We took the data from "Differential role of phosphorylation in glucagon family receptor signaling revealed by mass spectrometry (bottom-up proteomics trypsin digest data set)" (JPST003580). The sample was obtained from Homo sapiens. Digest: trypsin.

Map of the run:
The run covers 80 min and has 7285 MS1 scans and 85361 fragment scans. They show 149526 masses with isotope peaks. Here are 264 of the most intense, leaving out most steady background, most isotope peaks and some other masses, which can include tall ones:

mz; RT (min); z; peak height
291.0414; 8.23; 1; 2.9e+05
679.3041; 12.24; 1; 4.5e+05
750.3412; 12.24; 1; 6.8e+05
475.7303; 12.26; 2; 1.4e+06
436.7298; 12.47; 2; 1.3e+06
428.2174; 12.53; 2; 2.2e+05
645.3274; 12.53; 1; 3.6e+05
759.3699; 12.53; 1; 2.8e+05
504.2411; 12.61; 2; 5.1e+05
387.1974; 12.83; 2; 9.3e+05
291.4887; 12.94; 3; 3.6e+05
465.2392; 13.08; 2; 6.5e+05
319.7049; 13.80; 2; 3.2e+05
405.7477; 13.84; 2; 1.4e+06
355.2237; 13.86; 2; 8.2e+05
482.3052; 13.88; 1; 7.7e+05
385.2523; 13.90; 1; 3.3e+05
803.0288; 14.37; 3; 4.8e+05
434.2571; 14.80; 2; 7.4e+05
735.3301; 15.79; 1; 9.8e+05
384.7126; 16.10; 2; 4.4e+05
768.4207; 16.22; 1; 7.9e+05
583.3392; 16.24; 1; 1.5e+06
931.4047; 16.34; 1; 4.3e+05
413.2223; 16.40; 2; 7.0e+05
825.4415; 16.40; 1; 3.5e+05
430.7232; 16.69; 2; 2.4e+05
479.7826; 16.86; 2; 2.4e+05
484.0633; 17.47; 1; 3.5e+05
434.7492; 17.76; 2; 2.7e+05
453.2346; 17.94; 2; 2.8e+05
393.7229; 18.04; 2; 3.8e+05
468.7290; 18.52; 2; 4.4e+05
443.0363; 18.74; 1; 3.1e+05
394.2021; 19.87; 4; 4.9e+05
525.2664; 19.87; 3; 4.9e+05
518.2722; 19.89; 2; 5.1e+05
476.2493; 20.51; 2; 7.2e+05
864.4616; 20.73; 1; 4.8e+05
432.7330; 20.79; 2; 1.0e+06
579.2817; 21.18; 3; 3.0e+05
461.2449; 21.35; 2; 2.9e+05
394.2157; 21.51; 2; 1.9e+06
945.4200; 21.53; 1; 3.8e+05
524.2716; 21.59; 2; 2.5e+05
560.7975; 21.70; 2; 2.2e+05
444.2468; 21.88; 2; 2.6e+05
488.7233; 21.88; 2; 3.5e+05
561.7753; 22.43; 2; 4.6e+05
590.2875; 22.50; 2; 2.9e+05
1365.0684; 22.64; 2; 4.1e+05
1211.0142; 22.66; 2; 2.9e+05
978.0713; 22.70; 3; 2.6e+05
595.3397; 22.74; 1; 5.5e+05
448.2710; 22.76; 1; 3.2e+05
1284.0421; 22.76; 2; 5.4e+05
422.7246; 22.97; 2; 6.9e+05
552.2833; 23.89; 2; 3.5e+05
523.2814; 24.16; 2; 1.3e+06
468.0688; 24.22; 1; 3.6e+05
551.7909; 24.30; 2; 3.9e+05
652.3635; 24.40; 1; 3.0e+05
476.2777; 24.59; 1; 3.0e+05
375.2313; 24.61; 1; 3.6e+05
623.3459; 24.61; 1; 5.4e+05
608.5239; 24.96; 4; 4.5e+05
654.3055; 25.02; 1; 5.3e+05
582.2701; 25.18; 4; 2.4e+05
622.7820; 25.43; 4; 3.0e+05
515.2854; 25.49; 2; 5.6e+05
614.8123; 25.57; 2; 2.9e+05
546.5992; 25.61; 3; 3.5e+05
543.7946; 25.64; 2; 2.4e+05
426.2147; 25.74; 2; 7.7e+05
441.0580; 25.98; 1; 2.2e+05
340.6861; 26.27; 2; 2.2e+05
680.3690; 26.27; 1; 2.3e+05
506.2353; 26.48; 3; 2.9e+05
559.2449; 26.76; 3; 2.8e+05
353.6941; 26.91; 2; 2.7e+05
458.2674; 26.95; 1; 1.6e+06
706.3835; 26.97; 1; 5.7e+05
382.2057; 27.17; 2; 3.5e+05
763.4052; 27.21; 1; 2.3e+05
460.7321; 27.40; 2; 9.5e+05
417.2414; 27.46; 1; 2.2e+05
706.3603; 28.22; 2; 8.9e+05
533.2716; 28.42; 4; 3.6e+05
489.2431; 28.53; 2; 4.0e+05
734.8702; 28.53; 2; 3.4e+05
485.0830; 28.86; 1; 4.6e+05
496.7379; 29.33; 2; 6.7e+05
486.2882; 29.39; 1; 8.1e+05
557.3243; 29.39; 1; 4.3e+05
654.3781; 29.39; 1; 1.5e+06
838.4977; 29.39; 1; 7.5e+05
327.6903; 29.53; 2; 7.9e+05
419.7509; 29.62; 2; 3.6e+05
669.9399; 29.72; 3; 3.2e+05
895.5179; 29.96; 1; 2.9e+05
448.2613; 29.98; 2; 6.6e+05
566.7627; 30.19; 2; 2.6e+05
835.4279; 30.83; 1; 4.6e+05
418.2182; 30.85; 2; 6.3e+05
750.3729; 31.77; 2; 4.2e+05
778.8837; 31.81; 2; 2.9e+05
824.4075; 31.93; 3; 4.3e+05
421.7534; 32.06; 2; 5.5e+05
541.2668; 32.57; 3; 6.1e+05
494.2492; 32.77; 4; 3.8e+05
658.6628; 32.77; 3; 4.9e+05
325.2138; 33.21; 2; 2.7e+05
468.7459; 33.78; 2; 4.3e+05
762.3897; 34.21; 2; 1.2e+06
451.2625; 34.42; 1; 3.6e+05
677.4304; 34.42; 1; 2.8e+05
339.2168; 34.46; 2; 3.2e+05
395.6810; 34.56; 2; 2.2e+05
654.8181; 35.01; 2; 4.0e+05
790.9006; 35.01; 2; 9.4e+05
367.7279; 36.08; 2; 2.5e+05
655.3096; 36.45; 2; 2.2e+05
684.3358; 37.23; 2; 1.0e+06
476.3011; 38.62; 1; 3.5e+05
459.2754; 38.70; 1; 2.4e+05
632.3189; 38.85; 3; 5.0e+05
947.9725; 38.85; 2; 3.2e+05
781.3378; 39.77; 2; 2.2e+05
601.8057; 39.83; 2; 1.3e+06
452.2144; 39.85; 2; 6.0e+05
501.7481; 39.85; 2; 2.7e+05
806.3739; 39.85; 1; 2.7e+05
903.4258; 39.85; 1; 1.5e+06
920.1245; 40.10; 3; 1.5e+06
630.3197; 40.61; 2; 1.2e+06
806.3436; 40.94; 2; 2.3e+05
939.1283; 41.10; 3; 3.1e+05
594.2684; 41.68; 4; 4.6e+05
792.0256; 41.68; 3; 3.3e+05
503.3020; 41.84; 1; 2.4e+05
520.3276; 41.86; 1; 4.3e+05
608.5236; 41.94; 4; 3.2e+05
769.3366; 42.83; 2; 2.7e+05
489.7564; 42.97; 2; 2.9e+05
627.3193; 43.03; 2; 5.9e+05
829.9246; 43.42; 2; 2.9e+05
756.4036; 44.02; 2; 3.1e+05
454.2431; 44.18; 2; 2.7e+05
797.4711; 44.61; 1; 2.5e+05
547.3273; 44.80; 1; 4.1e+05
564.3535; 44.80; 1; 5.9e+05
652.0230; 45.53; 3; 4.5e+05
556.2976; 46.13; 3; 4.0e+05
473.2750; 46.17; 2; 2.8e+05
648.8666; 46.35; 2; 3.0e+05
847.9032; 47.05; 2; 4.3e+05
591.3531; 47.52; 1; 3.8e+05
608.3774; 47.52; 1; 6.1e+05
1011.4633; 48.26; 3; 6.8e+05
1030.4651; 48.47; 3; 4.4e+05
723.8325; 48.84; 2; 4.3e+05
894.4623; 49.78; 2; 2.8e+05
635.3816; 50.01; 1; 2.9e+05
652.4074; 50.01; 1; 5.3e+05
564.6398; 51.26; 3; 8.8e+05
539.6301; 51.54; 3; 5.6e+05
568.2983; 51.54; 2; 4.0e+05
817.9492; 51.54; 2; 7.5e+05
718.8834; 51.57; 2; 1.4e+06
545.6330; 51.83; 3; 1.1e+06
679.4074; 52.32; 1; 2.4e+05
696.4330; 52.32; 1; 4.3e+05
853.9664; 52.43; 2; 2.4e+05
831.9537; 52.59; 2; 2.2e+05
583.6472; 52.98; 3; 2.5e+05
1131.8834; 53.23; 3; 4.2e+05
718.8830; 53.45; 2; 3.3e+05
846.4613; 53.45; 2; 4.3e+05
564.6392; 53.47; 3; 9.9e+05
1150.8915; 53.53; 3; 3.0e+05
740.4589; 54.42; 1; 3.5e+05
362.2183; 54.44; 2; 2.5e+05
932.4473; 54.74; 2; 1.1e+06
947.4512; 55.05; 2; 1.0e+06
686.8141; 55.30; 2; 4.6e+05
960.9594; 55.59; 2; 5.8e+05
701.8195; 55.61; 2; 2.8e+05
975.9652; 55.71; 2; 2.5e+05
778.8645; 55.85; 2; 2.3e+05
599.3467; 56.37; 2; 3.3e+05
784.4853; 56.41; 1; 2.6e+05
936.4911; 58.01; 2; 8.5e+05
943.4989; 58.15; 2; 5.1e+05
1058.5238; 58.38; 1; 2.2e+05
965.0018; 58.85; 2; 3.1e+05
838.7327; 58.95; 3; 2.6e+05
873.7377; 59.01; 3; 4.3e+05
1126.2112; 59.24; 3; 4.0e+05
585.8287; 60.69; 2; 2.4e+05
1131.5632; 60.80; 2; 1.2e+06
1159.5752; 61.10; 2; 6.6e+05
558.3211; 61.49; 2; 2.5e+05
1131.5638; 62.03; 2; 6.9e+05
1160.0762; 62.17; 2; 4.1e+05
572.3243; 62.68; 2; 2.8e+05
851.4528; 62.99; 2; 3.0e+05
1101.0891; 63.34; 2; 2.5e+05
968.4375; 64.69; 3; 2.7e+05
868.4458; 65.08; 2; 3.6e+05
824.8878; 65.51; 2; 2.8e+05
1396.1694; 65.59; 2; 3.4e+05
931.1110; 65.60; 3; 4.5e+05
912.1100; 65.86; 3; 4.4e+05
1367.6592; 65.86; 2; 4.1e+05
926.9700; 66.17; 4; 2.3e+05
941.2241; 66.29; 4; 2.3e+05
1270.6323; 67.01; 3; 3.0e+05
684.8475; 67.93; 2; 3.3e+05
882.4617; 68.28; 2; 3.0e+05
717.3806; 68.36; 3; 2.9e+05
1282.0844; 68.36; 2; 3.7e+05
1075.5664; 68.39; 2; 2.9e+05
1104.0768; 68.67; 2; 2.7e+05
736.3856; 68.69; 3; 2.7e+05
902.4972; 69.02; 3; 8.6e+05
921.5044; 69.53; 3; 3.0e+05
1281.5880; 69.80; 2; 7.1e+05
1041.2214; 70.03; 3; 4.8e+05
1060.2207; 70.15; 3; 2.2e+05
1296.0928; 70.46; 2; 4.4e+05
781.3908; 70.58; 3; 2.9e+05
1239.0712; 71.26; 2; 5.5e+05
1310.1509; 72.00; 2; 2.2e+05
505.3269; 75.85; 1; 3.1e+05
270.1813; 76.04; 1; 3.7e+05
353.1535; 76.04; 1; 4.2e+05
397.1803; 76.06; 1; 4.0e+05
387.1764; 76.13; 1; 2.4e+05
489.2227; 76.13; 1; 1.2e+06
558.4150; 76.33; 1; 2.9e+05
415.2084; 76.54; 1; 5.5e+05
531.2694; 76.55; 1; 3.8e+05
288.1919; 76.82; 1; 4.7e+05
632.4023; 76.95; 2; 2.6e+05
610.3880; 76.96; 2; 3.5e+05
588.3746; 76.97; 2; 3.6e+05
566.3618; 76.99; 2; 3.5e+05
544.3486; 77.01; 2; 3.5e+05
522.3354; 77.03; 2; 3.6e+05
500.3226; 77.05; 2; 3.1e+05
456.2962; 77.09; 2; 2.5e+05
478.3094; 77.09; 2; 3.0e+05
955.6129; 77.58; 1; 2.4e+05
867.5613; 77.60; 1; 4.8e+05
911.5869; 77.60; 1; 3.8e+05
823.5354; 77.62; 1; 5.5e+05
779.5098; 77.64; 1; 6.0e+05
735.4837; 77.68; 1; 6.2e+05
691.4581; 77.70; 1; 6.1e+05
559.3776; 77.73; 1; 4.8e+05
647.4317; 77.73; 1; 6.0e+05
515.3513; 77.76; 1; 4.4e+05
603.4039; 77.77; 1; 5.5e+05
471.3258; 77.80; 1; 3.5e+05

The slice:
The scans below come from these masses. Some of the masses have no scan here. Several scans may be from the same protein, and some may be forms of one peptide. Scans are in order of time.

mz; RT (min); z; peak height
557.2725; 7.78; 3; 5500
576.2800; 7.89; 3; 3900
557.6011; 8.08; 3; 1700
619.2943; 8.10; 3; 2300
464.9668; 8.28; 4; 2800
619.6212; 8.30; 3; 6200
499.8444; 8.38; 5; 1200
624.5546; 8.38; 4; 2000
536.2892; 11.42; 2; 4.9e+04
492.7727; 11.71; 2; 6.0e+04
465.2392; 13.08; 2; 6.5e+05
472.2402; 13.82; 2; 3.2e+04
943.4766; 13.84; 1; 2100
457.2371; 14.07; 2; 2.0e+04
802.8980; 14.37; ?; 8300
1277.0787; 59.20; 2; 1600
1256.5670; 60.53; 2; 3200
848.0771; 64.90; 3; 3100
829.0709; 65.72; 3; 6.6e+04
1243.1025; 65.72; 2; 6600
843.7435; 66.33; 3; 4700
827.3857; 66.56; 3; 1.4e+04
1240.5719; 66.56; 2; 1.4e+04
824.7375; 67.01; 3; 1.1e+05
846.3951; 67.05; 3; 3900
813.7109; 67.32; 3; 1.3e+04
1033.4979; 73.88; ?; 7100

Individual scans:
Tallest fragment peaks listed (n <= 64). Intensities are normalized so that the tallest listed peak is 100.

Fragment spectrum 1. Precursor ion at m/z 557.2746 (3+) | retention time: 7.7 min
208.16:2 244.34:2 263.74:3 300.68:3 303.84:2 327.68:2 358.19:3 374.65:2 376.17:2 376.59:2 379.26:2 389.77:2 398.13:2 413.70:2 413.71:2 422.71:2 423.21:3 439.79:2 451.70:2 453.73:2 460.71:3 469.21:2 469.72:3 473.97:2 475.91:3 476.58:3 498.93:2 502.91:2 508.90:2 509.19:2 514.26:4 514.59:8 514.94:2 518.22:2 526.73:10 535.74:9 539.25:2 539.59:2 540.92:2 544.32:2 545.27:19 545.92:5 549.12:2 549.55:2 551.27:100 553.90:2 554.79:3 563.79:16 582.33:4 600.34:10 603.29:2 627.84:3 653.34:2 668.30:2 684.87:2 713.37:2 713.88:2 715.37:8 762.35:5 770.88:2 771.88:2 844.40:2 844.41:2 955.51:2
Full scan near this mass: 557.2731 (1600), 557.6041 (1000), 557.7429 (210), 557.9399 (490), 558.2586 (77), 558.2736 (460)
Annotated peaks:
300.68 → y(6) 2+
358.19 → y(7) 2+
398.13 → b(4)-H2O
413.71 → b(8) 2+
422.71 → y(8) 2+
469.21 → b(9)-H2O 2+
469.72 → b(9)-NH3 2+
475.91 → y(14) 3+
514.26 → y(15) 3+
514.59 → y(15) 3+ iso1
526.73 → b(10)-H2O 2+
535.74 → b(10) 2+
551.27 → precursor-H2O 3+
554.79 → y(11)-H2O 2+
563.79 → y(11) 2+
600.34 → y(6)
627.84 → y(12) 2+
684.87 → y(13) 2+
713.37 → y(14) 2+
713.88 → y(14) 2+ iso1
715.37 → y(7)
762.35 → b(15) 2+
770.88 → y(15) 2+
844.41 → y(8)
Putative peptide: EDGNKPGKEDGNKPGK
P(correct): 0.99
From: Immunoglobulin G-binding protein A (spa, P38507, Staphylococcus aureus), a common contaminant

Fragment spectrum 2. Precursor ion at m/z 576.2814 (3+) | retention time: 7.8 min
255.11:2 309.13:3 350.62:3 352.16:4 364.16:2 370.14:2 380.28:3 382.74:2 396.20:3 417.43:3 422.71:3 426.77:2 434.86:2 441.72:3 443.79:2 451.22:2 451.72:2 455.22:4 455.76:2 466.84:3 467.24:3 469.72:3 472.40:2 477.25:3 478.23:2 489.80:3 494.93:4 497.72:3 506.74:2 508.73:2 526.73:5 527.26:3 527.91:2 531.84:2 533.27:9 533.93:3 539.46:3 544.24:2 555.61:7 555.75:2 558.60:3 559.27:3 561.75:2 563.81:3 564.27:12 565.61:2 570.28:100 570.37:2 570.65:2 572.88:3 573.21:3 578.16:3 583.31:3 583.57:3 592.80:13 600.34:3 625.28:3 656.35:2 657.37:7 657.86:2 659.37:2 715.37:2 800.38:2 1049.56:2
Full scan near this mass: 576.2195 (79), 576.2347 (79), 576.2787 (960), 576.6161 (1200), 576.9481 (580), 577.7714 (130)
Annotated peaks:
451.22 → y(8) 2+
497.72 → b(9)-H2O 2+
506.74 → b(9) 2+
533.27 → y(15) 3+
544.24 → b(5)
555.75 → b(10)-NH3 2+
570.28 → precursor-H2O 3+
583.31 → y(6)-NH3
600.34 → y(6)
656.35 → y(12) 2+
715.37 → y(7)
Putative peptide: EDGNKPGKE(+57.02)DGNKPGK
P(correct): 0.15
Could also be: (+57.02)-EDGNKPGKEDGNKPGK, probability 0.05; EDGNKPGKEDGNK(+57.02)PGK, probability 0.05; EDGNKPGK(+57.02)EDGNKPGK, probability 0.05; anything else, probability 0.70
The doubt is over which residue is modified.
From: Immunoglobulin G-binding protein A (spa, P38507, Staphylococcus aureus), a common contaminant, if the peptide is right

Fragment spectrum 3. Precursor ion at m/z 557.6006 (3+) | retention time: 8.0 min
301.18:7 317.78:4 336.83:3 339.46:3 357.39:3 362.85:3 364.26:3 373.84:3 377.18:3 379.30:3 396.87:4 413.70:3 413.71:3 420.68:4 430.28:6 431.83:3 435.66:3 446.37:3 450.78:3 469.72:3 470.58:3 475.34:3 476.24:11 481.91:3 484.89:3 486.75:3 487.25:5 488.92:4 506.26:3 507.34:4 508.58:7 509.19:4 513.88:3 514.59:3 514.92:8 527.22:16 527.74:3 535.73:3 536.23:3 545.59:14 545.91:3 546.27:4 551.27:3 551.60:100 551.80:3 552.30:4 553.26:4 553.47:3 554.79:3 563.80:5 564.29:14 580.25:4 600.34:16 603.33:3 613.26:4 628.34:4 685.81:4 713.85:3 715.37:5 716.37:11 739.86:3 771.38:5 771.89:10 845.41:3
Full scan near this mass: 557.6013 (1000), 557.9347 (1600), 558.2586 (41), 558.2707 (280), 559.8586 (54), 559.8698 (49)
Annotated peaks: no ion series assigned
Putative peptide: unassigned

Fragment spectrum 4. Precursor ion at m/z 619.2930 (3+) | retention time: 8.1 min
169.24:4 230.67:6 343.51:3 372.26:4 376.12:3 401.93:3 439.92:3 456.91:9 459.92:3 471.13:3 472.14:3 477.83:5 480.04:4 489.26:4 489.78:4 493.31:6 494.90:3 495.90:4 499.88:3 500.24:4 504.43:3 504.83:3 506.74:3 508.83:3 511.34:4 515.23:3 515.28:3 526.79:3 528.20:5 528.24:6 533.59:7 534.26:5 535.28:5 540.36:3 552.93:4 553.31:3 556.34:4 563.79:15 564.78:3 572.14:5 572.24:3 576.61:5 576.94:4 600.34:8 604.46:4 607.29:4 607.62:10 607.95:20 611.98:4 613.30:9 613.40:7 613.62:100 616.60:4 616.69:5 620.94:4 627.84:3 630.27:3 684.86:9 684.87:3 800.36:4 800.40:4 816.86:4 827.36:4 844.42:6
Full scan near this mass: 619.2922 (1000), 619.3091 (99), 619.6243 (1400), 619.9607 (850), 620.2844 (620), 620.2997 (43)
Annotated peaks:
471.13 → b(4)-NH3
506.74 → b(9) 2+
515.28 → y(10) 2+
563.79 → y(11) 2+
600.34 → y(6)
613.30 → precursor-H2O 3+
613.62 → precursor-NH3 3+
627.84 → y(12) 2+
684.86 → y(13) 2+
827.36 → b(7)
844.42 → y(8)
Putative peptide: EEDNNKPGKEDGNKPGK
P(correct): 0.90
From: Immunoglobulin G-binding protein A (spa, P38507, Staphylococcus aureus), a common contaminant

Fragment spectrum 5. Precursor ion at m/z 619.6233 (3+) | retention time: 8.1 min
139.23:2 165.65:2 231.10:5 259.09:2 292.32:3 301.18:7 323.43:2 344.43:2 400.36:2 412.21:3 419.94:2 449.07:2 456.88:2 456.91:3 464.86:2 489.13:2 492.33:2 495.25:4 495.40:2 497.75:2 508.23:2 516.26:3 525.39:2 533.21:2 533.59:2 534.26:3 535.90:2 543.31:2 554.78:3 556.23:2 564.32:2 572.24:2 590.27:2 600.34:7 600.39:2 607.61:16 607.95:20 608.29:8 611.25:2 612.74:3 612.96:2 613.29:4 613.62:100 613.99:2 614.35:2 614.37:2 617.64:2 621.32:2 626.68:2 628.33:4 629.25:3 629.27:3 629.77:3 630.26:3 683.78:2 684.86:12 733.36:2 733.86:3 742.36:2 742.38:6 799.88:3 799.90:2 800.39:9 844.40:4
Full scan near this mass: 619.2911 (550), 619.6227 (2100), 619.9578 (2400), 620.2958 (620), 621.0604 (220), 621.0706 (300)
Annotated peaks:
231.10 → a(2)
259.09 → b(2)
301.18 → y(3)
412.21 → PGKE internal
495.25 → y(14) 3+
533.59 → y(15) 3+
543.31 → y(5)
554.78 → y(11)-H2O 2+
600.34 → y(6)
613.62 → precursor-H2O 3+
629.27 → b(11) 2+
684.86 → y(13) 2+
733.36 → y(14)-H2O 2+
733.86 → y(14)-NH3 2+
742.38 → y(14) 2+
799.90 → y(15) 2+
844.40 → y(8)
Putative peptide: EEDN(+0.98)NKPGKEDGNKPGK
P(correct): 0.35
Could also be: anything else, probability 0.65
From: Immunoglobulin G-binding protein A (spa, P38507, Staphylococcus aureus), a common contaminant, if the peptide is right

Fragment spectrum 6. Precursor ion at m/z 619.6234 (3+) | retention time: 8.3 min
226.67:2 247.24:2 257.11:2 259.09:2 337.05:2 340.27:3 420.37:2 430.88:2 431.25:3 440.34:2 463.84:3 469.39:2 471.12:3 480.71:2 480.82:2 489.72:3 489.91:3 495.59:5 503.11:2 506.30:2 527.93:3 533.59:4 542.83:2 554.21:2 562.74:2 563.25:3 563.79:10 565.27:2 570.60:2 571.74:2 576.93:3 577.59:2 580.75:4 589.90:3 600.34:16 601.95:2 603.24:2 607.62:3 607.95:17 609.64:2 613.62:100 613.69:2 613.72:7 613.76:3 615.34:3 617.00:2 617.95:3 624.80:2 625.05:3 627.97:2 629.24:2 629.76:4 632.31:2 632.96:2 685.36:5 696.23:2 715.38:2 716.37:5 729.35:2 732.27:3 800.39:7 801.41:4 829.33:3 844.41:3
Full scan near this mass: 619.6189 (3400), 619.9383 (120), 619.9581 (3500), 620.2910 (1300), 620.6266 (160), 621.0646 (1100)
Annotated peaks:
259.09 → b(2)
533.59 → y(15) 3+
562.74 → b(10)-H2O 2+
563.25 → b(10)-NH3 2+
563.79 → y(11) 2+
571.74 → b(10) 2+
600.34 → y(6)
613.62 → precursor-H2O 3+
685.36 → y(13) 2+
715.38 → y(7)
844.41 → y(8)
Putative peptide: EEDNN(+0.98)KPGKEDGNKPGK
P(correct): 0.35
Could also be: EEDN(+0.98)NKPGKEDGNKPGK, probability 0.05; anything else, probability 0.60
The doubt is over which residue is modified.
From: Immunoglobulin G-binding protein A (spa, P38507, Staphylococcus aureus), a common contaminant, if the peptide is right

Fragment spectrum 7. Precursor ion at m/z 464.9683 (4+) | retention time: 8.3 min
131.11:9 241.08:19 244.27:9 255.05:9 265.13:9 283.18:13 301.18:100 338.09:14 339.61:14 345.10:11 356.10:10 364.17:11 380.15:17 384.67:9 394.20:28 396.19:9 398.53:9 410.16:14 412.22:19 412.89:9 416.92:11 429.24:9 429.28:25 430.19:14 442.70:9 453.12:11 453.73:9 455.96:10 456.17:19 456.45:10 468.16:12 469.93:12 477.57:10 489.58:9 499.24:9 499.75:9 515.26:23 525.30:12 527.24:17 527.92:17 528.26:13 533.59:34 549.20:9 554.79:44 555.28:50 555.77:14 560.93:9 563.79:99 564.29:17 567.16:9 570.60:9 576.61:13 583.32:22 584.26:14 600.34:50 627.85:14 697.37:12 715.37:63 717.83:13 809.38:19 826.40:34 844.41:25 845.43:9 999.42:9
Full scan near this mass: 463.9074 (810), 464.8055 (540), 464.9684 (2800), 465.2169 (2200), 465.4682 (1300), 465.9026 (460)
Annotated peaks:
283.18 → y(3)-H2O
301.18 → y(3)
356.10 → b(3)-H2O
412.22 → PGKE internal
429.28 → y(4)
430.19 → GKED internal
515.26 → y(10) 2+
527.24 → PGKED internal
533.59 → y(15) 3+
554.79 → y(11)-H2O 2+
555.28 → y(11)-NH3 2+
563.79 → y(11) 2+
576.61 → y(16) 3+
583.32 → y(6)-NH3
584.26 → PGKEDG internal
600.34 → y(6)
715.37 → y(7)
826.40 → y(8)-H2O
844.41 → y(8)
Putative peptide: EEDN(+0.98)NKPGKEDGNKPGK
P(correct): 0.40
Could also be: EEDNN(+0.98)KPGKEDGNKPGK, probability 0.40; EEDNNKPGKEDGNKPGK with an M+1 precursor, probability 0.05
The 1 Da shift has two readings: isotope or deamidation.
From: Immunoglobulin G-binding protein A (spa, P38507, Staphylococcus aureus), a common contaminant

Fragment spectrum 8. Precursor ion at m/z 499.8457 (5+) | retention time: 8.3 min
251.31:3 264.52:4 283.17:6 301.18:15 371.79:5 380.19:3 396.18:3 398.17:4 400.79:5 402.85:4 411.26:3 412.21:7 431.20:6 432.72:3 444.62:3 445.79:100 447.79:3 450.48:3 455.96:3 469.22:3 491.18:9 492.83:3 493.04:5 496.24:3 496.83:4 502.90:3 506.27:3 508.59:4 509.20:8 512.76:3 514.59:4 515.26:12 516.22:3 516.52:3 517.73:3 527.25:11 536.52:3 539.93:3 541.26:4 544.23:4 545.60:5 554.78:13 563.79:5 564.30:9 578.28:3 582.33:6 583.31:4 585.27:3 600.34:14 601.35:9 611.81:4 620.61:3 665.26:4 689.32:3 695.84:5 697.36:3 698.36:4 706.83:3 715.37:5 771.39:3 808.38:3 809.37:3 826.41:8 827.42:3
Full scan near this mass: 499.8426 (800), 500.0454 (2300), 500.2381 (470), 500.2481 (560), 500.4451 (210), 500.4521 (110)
Annotated peaks:
283.17 → y(3)-H2O
301.18 → y(3)
469.22 → b(9)-H2O 2+
496.24 → precursor-H2O 5+
515.26 → y(10) 2+
544.23 → b(5)
554.78 → y(11)-H2O 2+
563.79 → y(11) 2+
583.31 → y(6)-NH3
600.34 → y(6)
697.36 → y(7)-H2O
808.38 → b(8)-H2O
809.37 → b(8)-NH3
Putative peptide: EDGNKPGKEDGNKPGKEDGNKPGK
P(correct): 0.90
From: Immunoglobulin G-binding protein A (spa, P38507, Staphylococcus aureus), a common contaminant

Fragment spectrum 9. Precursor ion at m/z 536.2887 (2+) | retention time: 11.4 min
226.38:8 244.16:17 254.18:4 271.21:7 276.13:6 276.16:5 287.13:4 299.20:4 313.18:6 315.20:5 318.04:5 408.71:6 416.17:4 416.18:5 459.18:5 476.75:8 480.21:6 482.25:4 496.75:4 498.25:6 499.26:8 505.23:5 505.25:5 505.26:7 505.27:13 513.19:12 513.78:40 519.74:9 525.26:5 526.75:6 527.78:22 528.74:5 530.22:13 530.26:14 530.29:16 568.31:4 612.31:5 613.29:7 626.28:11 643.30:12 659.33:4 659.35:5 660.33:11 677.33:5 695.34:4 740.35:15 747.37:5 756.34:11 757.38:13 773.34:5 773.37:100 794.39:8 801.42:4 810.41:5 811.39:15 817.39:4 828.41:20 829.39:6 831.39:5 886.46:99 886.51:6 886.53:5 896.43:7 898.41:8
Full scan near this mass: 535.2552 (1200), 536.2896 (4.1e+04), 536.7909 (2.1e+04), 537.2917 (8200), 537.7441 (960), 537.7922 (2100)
Annotated peaks:
244.16 → y(2)
271.21 → a(2)
287.13 → SQA internal
299.20 → b(2)
315.20 → y(3)
459.18 → NESQ internal
525.26 → b(4)-NH3
527.78 → precursor-NH3 2+
530.29 → y(5)
659.33 → y(6)
740.35 → b(6)-NH3
756.34 → y(7)-NH3
757.38 → b(6)
773.37 → y(7)
810.41 → b(7)-H2O
811.39 → b(7)-NH3
828.41 → b(7)
886.46 → y(8)
Putative peptide: (+57.02)-KLNESQAPK
P(correct): 0.75
Could also be: K(+57.02)LNESQAPK, probability 0.15
The doubt is over which residue is modified.
From: Immunoglobulin G-binding protein A (spa, P38507, Staphylococcus aureus), a common contaminant

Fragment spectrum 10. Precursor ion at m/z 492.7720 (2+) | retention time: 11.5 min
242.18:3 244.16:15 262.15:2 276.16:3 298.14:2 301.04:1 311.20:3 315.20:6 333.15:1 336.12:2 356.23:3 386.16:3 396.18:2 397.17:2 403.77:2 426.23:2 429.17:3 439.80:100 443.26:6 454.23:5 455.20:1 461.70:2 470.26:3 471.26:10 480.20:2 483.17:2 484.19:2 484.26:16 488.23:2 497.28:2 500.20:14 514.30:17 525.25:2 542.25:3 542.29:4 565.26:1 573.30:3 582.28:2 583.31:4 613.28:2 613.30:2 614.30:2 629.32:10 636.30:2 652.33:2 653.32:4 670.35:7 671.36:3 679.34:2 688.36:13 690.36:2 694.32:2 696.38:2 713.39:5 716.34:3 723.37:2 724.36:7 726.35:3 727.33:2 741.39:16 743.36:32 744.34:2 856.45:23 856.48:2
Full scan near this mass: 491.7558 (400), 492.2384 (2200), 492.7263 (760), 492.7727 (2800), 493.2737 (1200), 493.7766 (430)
Annotated peaks:
242.18 → b(2)
244.16 → y(2)
315.20 → y(3)
356.23 → b(3)
386.16 → DAQA internal
426.23 → y(4)-NH3
443.26 → y(4)
454.23 → b(4)-NH3
471.26 → b(4)
484.26 → precursor-NH3 2+
497.28 → y(5)-NH3
514.30 → y(5)
525.25 → b(5)-NH3
542.29 → b(5)
629.32 → y(6)
652.33 → b(6)-H2O
653.32 → b(6)-NH3
670.35 → b(6)
713.39 → a(7)
723.37 → b(7)-H2O
724.36 → b(7)-NH3
726.35 → y(7)-NH3
741.39 → b(7)
743.36 → y(7)
856.45 → y(8)
Putative peptide: KLNDAQAPK
P(correct): 0.99
From: Immunoglobulin G-binding protein A (spa, P38507, Staphylococcus aureus), a common contaminant

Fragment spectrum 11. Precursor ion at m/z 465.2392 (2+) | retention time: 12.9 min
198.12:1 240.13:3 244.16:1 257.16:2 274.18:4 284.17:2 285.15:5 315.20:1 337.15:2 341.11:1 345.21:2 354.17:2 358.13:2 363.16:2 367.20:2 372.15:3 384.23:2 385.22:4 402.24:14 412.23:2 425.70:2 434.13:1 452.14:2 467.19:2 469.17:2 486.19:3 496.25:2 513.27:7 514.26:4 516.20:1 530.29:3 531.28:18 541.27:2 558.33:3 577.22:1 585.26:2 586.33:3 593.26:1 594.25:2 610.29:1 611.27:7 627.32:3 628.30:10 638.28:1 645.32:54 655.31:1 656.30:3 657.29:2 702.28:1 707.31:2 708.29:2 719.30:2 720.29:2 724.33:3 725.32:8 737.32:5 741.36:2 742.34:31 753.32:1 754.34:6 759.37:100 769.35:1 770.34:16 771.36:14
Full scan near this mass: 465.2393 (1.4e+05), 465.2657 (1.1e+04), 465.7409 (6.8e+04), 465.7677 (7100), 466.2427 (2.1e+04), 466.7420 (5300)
Annotated peaks:
244.16 → y(2)
257.16 → a(2)
285.15 → b(2)
315.20 → y(3)
513.27 → y(5)-NH3
530.29 → y(5)
627.32 → y(6)-H2O
628.30 → y(6)-NH3
645.32 → y(6)
741.36 → y(7)-H2O
742.34 → y(7)-NH3
759.37 → y(7)
Putative peptide: (+57.02)-LNDSQAPK
P(correct): 0.60
Could also be: anything else, probability 0.40
From: Immunoglobulin G-binding protein A (spa, P38507, Staphylococcus aureus), a common contaminant, if the peptide is right

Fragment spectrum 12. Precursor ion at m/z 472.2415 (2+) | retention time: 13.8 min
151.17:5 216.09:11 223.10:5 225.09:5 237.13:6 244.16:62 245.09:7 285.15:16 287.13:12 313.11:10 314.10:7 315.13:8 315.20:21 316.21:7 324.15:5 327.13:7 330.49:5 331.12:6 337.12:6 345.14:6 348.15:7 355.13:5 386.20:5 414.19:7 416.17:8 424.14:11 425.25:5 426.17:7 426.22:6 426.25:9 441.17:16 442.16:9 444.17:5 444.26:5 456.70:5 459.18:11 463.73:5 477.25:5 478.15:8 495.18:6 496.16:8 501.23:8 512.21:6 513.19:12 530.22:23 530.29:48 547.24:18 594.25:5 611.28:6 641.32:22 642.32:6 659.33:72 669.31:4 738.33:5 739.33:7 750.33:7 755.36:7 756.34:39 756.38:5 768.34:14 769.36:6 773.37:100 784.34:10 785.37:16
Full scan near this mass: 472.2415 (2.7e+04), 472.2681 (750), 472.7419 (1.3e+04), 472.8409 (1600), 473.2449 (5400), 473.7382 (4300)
Annotated peaks:
244.16 → y(2)
285.15 → b(2)
287.13 → SQA internal
313.11 → NES-H2O internal
315.20 → y(3)
327.13 → ESQ-H2O internal
331.12 → NES internal
345.14 → ESQ internal
386.20 → a(3)
414.19 → b(3)
416.17 → ESQA internal
425.25 → y(4)-H2O
426.22 → y(4)-NH3
459.18 → NESQ internal
463.73 → precursor-NH3 2+
501.23 → b(4)
530.29 → y(5)
611.28 → b(5)-H2O
641.32 → y(6)-H2O
642.32 → y(6)-NH3
659.33 → y(6)
755.36 → y(7)-H2O
756.34 → y(7)-NH3
773.37 → y(7)
Putative peptide: (+57.02)-LNESQAPK
P(correct): 0.90
From: Immunoglobulin G-binding protein A (spa, P38507, Staphylococcus aureus), a common contaminant

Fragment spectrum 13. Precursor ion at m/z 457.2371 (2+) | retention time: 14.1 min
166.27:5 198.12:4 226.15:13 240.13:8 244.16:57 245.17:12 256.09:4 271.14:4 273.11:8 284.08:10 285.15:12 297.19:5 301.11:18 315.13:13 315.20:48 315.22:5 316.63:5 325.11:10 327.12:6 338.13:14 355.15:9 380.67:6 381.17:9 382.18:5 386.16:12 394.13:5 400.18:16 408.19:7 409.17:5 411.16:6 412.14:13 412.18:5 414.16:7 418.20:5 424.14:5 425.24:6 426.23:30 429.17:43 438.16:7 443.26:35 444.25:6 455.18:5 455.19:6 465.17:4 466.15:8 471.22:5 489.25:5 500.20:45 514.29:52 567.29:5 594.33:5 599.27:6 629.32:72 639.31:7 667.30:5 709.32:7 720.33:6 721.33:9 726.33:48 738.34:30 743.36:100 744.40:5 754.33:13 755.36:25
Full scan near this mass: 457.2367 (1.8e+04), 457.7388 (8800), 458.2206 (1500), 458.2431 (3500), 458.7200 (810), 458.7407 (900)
Against scan 10, this peptide measures about 71.07 Da lighter. Shared peaks include scan 10's y(2), y(3), y(4), y(5), y(6) and y(7). Moved by the same mass: that scan's b(3) to 285.15 (b(2) here), b(4) to 400.18 (b(3) here), b(5) to 471.22 (b(4) here), b(6) to 599.27 (b(5) here).
Annotated peaks:
226.15 → y(2)-H2O
244.16 → y(2)
271.14 → AQA internal
285.15 → b(2)
297.19 → y(3)-H2O
301.11 → NDA internal
315.13 → DAQ internal
315.20 → y(3)
386.16 → DAQA internal
400.18 → b(3)
425.24 → y(4)-H2O
426.23 → y(4)-NH3
429.17 → NDAQ internal
443.26 → y(4)
471.22 → b(4)
514.29 → y(5)
599.27 → b(5)
629.32 → y(6)
726.33 → y(7)-NH3
743.36 → y(7)
Putative peptide: (+57.02)-LNDAQAPK
P(correct): 0.90
From: Immunoglobulin G-binding protein A (spa, P38507, Staphylococcus aureus), a common contaminant

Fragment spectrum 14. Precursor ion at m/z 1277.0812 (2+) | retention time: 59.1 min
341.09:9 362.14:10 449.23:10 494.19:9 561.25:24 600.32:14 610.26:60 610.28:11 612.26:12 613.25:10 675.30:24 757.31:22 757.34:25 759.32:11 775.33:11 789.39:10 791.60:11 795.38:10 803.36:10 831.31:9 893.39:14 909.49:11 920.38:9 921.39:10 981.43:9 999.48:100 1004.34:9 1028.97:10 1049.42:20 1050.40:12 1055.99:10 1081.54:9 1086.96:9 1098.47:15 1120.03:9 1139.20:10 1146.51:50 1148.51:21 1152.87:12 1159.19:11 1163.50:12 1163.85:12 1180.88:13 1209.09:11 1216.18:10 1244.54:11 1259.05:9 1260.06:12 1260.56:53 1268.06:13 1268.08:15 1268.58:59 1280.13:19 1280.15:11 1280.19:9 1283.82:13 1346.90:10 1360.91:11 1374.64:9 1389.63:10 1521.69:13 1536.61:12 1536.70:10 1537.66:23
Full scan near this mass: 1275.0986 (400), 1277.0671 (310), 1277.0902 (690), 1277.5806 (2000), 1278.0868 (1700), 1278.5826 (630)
Annotated peaks:
561.25 → y(4)
610.26 → b(5)-H2O
675.30 → y(5)
757.34 → b(6)-H2O
775.33 → b(6)
920.38 → b(7)-H2O
999.48 → y(8)
1049.42 → b(8)-H2O
1050.40 → b(8)-NH3
1055.99 → y(17) 2+
1120.03 → y(18) 2+
1146.51 → y(9)
1163.50 → b(9)-NH3
1260.56 → y(10)
1268.08 → precursor-H2O 2+
1268.58 → precursor-NH3 2+
1389.63 → b(11)-H2O
1536.70 → b(12)-H2O
1537.66 → b(12)-NH3
Putative peptide: (+57.02)-EQQNAFYEILNM(+15.99)PNLNEEQR
P(correct): 0.25
Could also be: anything else, probability 0.75
From: Immunoglobulin G-binding protein A (spa, P38507, Staphylococcus aureus), a common contaminant, if the peptide is right

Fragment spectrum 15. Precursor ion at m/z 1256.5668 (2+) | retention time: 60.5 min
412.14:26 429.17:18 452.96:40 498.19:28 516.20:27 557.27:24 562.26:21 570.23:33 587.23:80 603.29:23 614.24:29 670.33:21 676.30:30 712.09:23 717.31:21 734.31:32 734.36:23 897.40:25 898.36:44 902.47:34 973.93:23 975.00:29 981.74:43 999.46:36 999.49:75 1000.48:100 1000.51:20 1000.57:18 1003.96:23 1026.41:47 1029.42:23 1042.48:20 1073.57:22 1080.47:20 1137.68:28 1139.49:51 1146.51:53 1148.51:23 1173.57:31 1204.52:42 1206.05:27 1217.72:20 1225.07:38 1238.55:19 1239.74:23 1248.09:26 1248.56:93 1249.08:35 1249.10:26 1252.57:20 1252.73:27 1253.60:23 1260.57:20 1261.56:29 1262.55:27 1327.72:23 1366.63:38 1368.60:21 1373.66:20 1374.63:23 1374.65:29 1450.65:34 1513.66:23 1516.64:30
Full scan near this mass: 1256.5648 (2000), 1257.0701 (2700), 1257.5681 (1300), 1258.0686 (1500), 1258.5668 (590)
Annotated peaks:
412.14 → b(3)-NH3
429.17 → b(3)
498.19 → b(4)-H2O
516.20 → b(4)
587.23 → b(5)
734.31 → b(6)
999.49 → y(8)
1026.41 → b(8)
1042.48 → y(17) 2+
1139.49 → b(9)
1146.51 → y(9)
1252.57 → b(10)
1260.57 → y(10)
1366.63 → b(11)
1373.66 → y(11)
1513.66 → b(12)
Putative peptide: (+57.02)-DQQSAFYEILNM(+15.99)PNLNEEQR
P(correct): 0.35
Could also be: anything else, probability 0.65
From: Immunoglobulin G-binding protein A (spa, P38507, Staphylococcus aureus), a common contaminant, if the peptide is right

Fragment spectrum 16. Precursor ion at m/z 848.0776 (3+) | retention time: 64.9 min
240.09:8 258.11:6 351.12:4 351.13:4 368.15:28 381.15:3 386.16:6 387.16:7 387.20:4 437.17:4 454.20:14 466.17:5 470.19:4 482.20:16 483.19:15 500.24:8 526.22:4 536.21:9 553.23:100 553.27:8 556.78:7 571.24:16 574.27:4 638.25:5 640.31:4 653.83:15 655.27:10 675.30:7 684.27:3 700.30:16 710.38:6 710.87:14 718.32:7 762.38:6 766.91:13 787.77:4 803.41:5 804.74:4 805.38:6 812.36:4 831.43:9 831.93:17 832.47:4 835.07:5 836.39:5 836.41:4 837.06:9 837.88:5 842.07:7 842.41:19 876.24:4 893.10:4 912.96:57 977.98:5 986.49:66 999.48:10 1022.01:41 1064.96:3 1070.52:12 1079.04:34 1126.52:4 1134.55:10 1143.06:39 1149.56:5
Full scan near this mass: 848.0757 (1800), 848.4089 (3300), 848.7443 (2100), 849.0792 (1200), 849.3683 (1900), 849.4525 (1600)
Annotated peaks:
240.09 → b(2)-H2O
258.11 → b(2)
368.15 → b(3)-H2O
386.16 → b(3)
482.20 → b(4)-H2O
500.24 → y(8) 2+
553.23 → b(5)-H2O
556.78 → y(9) 2+
571.24 → b(5)
653.83 → y(10) 2+
675.30 → y(5)
700.30 → b(6)-H2O
710.38 → y(11) 2+
718.32 → b(6)
762.38 → y(18) 3+
766.91 → y(12) 2+
831.43 → y(13) 2+
831.93 → y(13) 2+ iso1
842.07 → precursor-H2O 3+
842.41 → precursor-NH3 3+
912.96 → y(14) 2+
977.98 → y(15)-NH3 2+
986.49 → y(15) 2+
999.48 → y(8)
1022.01 → y(16) 2+
1070.52 → y(17)-NH3 2+
1079.04 → y(17) 2+
1134.55 → y(18)-NH3 2+
1143.06 → y(18) 2+
Putative peptide: EQQNAFYEILH(+57.02)LPNLNEEQR
P(correct): 0.90
From: Immunoglobulin G-binding protein A (spa, P38507, Staphylococcus aureus), a common contaminant

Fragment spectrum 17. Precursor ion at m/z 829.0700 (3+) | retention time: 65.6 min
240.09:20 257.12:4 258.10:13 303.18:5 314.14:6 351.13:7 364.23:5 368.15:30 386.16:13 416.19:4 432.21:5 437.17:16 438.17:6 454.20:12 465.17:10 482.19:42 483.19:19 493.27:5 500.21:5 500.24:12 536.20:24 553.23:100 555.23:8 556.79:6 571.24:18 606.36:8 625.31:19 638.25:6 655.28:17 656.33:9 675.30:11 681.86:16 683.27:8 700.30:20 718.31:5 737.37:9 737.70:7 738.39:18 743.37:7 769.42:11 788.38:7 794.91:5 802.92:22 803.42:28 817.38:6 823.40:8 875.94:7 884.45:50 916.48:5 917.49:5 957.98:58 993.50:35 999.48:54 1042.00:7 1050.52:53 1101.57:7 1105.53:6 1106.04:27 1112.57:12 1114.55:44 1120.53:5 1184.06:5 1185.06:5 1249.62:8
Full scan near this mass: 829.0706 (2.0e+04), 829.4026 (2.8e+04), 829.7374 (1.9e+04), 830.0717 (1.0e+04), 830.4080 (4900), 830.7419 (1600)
Against scan 16, this peptide measures about 57.02 Da lighter. Shared peaks include scan 16's b(2), b(3), b(5), b(6), y(5), y(8), y(8) 2+ and y(9) 2+. Shifted by that mass, divided by the ion's charge: scan 16's y(10) 2+ to 625.31, y(11) 2+ to 681.86, y(12) 2+ to 738.39, y(13) 2+ to 802.92, y(14) 2+ to 884.45.
Annotated peaks:
240.09 → b(2)-H2O
258.10 → b(2)
303.18 → y(2)
314.14 → QNA internal
364.23 → ILH internal
368.15 → b(3)-H2O
386.16 → b(3)
432.21 → y(3)
482.19 → b(4)-H2O
483.19 → b(4)-NH3
493.27 → EILH internal
500.21 → b(4)
500.24 → y(8) 2+
553.23 → b(5)-H2O
556.79 → y(9) 2+
571.24 → b(5)
625.31 → y(10) 2+
675.30 → y(5)
681.86 → y(11) 2+
700.30 → b(6)-H2O
718.31 → b(6)
738.39 → y(12) 2+
743.37 → y(18) 3+
788.38 → y(6)
802.92 → y(13) 2+
803.42 → y(13) 2+ iso1
823.40 → precursor-NH3 3+
875.94 → y(14)-NH3 2+
884.45 → y(14) 2+
957.98 → y(15) 2+
993.50 → y(16) 2+
999.48 → y(8)
1042.00 → y(17)-NH3 2+
1050.52 → y(17) 2+
1105.53 → y(18)-H2O 2+
1106.04 → y(18)-NH3 2+
1112.57 → y(9)
1114.55 → y(18) 2+
1249.62 → y(10)
Putative peptide: EQQNAFYEILHLPNLNEEQR
P(correct): 0.99
From: Immunoglobulin G-binding protein A (spa, P38507, Staphylococcus aureus), a common contaminant

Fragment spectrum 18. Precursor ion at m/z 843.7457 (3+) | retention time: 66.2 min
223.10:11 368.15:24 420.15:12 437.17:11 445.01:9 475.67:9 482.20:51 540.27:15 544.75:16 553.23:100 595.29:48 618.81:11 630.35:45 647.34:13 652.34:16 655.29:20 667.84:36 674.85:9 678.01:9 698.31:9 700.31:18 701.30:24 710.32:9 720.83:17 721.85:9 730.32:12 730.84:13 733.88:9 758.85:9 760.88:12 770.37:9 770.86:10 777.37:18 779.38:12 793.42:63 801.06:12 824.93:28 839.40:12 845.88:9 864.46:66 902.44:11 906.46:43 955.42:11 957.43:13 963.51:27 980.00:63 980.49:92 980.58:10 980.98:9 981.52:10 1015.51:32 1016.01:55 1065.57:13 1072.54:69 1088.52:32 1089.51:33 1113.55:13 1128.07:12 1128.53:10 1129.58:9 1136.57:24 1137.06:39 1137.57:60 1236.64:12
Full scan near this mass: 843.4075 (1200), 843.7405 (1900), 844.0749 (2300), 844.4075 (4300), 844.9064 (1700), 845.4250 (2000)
Annotated peaks:
368.15 → b(3)-H2O
482.20 → b(4)-H2O
553.23 → b(5)-H2O
618.81 → y(10) 2+
700.31 → b(6)-H2O
701.30 → b(6)-NH3
824.93 → y(13) 2+
906.46 → y(14) 2+
980.00 → y(15) 2+
1015.51 → y(16) 2+
1016.01 → y(16) 2+ iso1
1072.54 → y(17) 2+
1128.07 → y(18)-NH3 2+
1136.57 → y(18) 2+
1236.64 → y(10)
Putative peptide: EQQNAFYE(+57.02)ILHLPNLTEEQR
P(correct): 0.15
Could also be: EQQNAFYEILH(+57.02)LPNLTEEQR, probability 0.15; anything else, probability 0.70
The doubt is over which residue is modified.
From: Immunoglobulin G-binding protein A (spa, P38507, Staphylococcus aureus), a common contaminant, if the peptide is right

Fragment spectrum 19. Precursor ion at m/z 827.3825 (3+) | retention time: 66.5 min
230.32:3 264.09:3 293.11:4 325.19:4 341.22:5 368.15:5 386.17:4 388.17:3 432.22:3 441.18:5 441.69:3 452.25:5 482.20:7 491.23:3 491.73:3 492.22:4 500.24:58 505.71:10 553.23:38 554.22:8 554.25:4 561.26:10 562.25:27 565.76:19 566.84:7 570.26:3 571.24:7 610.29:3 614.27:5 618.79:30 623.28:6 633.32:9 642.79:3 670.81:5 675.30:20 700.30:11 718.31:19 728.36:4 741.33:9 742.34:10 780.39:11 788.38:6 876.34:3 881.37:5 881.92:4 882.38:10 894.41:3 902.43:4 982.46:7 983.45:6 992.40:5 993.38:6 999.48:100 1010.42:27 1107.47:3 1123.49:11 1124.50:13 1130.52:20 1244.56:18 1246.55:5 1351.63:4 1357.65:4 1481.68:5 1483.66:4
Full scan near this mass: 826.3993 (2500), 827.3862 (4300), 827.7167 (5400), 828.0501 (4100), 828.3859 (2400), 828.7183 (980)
Annotated peaks:
293.11 → YE internal
325.19 → PNL internal
341.22 → ILN internal
368.15 → b(3)-H2O
386.17 → b(3)
432.22 → y(3)
482.20 → b(4)-H2O
491.23 → y(8)-H2O 2+
491.73 → y(8)-NH3 2+
500.24 → y(8) 2+
553.23 → b(5)-H2O
554.22 → b(5)-NH3
561.26 → y(4)
565.76 → y(9) 2+
571.24 → b(5)
614.27 → y(10)-NH3 2+
670.81 → y(11)-NH3 2+
675.30 → y(5)
700.30 → b(6)-H2O
718.31 → b(6)
788.38 → y(6)
881.37 → b(7)
881.92 → y(14) 2+
902.43 → y(7)
982.46 → y(8)-NH3
992.40 → b(8)-H2O
993.38 → b(8)-NH3
999.48 → y(8)
1010.42 → b(8)
1123.49 → b(9)
1124.50 → b(9) iso1
1130.52 → y(9)
1244.56 → y(10)
1357.65 → y(11)
1481.68 → b(12)
Putative peptide: EQQNAFYEILNMPNLNEEQR
P(correct): 0.99
From: Immunoglobulin G-binding protein A (spa, P38507, Staphylococcus aureus), a common contaminant

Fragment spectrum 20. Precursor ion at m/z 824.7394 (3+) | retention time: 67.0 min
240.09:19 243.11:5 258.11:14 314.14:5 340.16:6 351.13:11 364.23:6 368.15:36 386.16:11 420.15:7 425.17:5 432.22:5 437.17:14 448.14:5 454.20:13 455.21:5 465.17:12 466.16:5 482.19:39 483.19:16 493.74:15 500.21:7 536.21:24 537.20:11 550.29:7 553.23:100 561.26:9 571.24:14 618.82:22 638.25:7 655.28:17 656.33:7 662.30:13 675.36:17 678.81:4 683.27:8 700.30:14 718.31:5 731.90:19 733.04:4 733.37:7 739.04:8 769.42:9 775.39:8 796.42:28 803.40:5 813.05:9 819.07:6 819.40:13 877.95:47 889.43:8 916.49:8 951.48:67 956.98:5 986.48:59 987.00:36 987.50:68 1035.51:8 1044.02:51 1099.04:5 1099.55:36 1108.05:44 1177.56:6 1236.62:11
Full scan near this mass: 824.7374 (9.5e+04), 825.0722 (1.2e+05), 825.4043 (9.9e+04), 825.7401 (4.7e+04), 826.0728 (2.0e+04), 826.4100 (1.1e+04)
Annotated peaks:
240.09 → b(2)-H2O
243.11 → QN internal
258.11 → b(2)
314.14 → QNA internal
364.23 → ILH internal
368.15 → b(3)-H2O
386.16 → b(3)
432.22 → y(3)
482.19 → b(4)-H2O
493.74 → y(8) 2+
500.21 → b(4)
550.29 → y(9) 2+
553.23 → b(5)-H2O
561.26 → y(4)
571.24 → b(5)
618.82 → y(10) 2+
662.30 → y(5)
675.36 → y(11) 2+
678.81 → b(11)-NH3 2+
700.30 → b(6)-H2O
718.31 → b(6)
731.90 → y(12) 2+
739.04 → y(18) 3+
775.39 → y(6)
796.42 → y(13) 2+
819.07 → precursor-NH3 3+
819.40 → precursor-NH3 3+ iso1
877.95 → y(14) 2+
889.43 → y(7)
951.48 → y(15) 2+
986.48 → y(8)
987.00 → y(16) 2+
987.50 → y(16) 2+ iso1
1035.51 → y(17)-NH3 2+
1044.02 → y(17) 2+
1099.04 → y(18)-H2O 2+
1108.05 → y(18) 2+
1236.62 → y(10)
Putative peptide: EQQNAFYEILHLPNLTEEQR
P(correct): 0.99
From: Immunoglobulin G-binding protein A (spa, P38507, Staphylococcus aureus), a common contaminant

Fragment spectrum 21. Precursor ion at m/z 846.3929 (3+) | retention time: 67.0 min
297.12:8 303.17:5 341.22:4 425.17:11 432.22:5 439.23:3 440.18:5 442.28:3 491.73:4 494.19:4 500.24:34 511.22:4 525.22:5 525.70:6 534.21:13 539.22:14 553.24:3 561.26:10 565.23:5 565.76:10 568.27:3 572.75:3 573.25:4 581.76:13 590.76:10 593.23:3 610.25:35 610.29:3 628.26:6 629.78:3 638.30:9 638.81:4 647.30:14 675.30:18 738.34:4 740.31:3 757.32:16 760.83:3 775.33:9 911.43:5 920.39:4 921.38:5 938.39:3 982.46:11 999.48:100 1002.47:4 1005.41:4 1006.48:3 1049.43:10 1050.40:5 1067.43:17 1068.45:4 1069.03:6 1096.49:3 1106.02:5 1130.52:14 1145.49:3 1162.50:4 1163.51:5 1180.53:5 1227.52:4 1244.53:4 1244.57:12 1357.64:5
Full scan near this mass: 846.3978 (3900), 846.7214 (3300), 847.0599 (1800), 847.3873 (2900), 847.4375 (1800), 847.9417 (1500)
Annotated peaks:
297.12 → b(2)-H2O
303.17 → y(2)
341.22 → ILN internal
425.17 → b(3)-H2O
432.22 → y(3)
439.23 → PNLN internal
440.18 → FYE internal
491.73 → y(8)-NH3 2+
500.24 → y(8) 2+
511.22 → AFYE internal
539.22 → b(4)-H2O
561.26 → y(4)
565.76 → y(9) 2+
568.27 → PNLNE internal
610.25 → b(5)-H2O
628.26 → b(5)
675.30 → y(5)
757.32 → b(6)-H2O
775.33 → b(6)
920.39 → b(7)-H2O
921.38 → b(7)-NH3
938.39 → b(7)
982.46 → y(8)-NH3
999.48 → y(8)
1049.43 → b(8)-H2O
1050.40 → b(8)-NH3
1067.43 → b(8)
1130.52 → y(9)
1162.50 → b(9)-H2O
1163.51 → b(9)-NH3
1180.53 → b(9)
1227.52 → y(10)-NH3
1244.57 → y(10)
1357.64 → y(11)
Putative peptide: E(+57.02)QQNAFYEILNMPNLNEEQR
P(correct): 0.35
Could also be: (+57.02)-EQQNAFYEILNMPNLNEEQR, probability 0.20; anything else, probability 0.45
The doubt is over which residue is modified.
From: Immunoglobulin G-binding protein A (spa, P38507, Staphylococcus aureus), a common contaminant, if the peptide is right

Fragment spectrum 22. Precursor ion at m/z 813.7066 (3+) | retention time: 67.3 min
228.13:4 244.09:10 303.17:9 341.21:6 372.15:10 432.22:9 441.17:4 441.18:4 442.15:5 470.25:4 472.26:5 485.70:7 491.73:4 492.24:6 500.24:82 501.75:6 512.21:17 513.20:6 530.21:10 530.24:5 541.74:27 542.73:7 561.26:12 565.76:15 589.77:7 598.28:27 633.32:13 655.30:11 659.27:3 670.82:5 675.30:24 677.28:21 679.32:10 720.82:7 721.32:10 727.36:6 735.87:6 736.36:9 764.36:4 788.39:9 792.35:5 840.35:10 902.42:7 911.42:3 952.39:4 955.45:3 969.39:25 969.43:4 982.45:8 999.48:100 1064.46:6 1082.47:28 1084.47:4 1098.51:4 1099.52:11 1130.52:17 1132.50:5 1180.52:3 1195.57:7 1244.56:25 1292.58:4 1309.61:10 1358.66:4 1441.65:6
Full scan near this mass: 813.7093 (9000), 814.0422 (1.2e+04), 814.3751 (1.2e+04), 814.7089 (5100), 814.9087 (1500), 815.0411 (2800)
Annotated peaks:
244.09 → b(2)
303.17 → y(2)
341.21 → ILN internal
372.15 → b(3)
432.22 → y(3)
441.17 → b(4)-H2O
442.15 → b(4)-NH3
472.26 → ILNM internal
491.73 → y(8)-NH3 2+
500.24 → y(8) 2+
512.21 → b(5)-H2O
513.20 → b(5)-NH3
530.21 → b(5)
561.26 → y(4)
565.76 → y(9) 2+
659.27 → b(6)-H2O
670.82 → y(11)-NH3 2+
675.30 → y(5)
677.28 → b(6)
679.32 → y(11) 2+
727.36 → y(12)-NH3 2+
735.87 → y(12) 2+
736.36 → y(12) 2+ iso1
788.39 → y(6)
840.35 → b(7)
902.42 → y(7)
955.45 → y(15) 2+
969.39 → b(8)
982.45 → y(8)-NH3
999.48 → y(8)
1064.46 → b(9)-H2O
1082.47 → b(9)
1098.51 → y(18) 2+
1130.52 → y(9)
1195.57 → b(10)
1244.56 → y(10)
1292.58 → b(11)-NH3
1309.61 → b(11)
Putative peptide: DQQSAFYEILNMPNLNEEQR
P(correct): 0.99
From: Immunoglobulin G-binding protein A (spa, P38507, Staphylococcus aureus), a common contaminant

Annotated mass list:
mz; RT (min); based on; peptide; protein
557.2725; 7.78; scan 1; EDGNKPGKEDGNKPGK; spa of Staphylococcus aureus, a contaminant
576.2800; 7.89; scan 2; EDGNKPGKE(+57.02)DGNKPGK (only a guess); spa of Staphylococcus aureus, a contaminant, if the peptide is right
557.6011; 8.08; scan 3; unknown; -
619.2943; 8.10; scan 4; EEDNNKPGKEDGNKPGK; spa of Staphylococcus aureus, a contaminant
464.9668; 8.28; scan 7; EEDN(+0.98)NKPGKEDGNKPGK (uncertain); spa of Staphylococcus aureus, a contaminant
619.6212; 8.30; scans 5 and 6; EEDNN(+0.98)KPGKEDGNKPGK (only a guess); spa of Staphylococcus aureus, a contaminant, if the peptide is right
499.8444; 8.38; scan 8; EDGNKPGKEDGNKPGKEDGNKPGK; spa of Staphylococcus aureus, a contaminant
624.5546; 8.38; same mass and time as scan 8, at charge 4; EDGNKPGKEDGNKPGKEDGNKPGK; spa of Staphylococcus aureus, a contaminant
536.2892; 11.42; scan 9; (+57.02)-KLNESQAPK (site uncertain); spa of Staphylococcus aureus, a contaminant
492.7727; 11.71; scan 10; KLNDAQAPK; spa of Staphylococcus aureus, a contaminant
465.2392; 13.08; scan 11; (+57.02)-LNDSQAPK (uncertain); spa of Staphylococcus aureus, a contaminant, if the peptide is right
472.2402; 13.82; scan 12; (+57.02)-LNESQAPK; spa of Staphylococcus aureus, a contaminant
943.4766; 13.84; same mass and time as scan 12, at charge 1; (+57.02)-LNESQAPK; spa of Staphylococcus aureus, a contaminant
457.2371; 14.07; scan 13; (+57.02)-LNDAQAPK; spa of Staphylococcus aureus, a contaminant
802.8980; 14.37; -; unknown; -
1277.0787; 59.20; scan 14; (+57.02)-EQQNAFYEILNM(+15.99)PNLNEEQR (only a guess); spa of Staphylococcus aureus, a contaminant, if the peptide is right
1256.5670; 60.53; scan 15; (+57.02)-DQQSAFYEILNM(+15.99)PNLNEEQR (only a guess); spa of Staphylococcus aureus, a contaminant, if the peptide is right
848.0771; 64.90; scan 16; EQQNAFYEILH(+57.02)LPNLNEEQR; spa of Staphylococcus aureus, a contaminant
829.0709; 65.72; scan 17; EQQNAFYEILHLPNLNEEQR; spa of Staphylococcus aureus, a contaminant
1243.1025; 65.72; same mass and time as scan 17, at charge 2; EQQNAFYEILHLPNLNEEQR; spa of Staphylococcus aureus, a contaminant
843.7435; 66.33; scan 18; EQQNAFYE(+57.02)ILHLPNLTEEQR (only a guess); spa of Staphylococcus aureus, a contaminant, if the peptide is right
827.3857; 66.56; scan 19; EQQNAFYEILNMPNLNEEQR; spa of Staphylococcus aureus, a contaminant
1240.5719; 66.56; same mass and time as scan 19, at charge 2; EQQNAFYEILNMPNLNEEQR; spa of Staphylococcus aureus, a contaminant
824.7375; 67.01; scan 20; EQQNAFYEILHLPNLTEEQR; spa of Staphylococcus aureus, a contaminant
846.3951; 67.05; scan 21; E(+57.02)QQNAFYEILNMPNLNEEQR (only a guess); spa of Staphylococcus aureus, a contaminant, if the peptide is right
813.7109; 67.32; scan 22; DQQSAFYEILNMPNLNEEQR; spa of Staphylococcus aureus, a contaminant
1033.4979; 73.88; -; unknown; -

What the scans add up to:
- Scans 1, 4, 7, 8, 9, 10, 12, 13, 16, 17, 19, 20 and 22: 11 peptides of Immunoglobulin G-binding protein A (spa, P38507, Staphylococcus aureus), a common contaminant. These scans cover residues 103-122, 145-153, 161-180, 219-238, 261-269, 277-296, 328-352 and 377-400 of its 508 residues. Scans 2, 5, 6, 11, 14, 15, 18 and 21 may belong here too.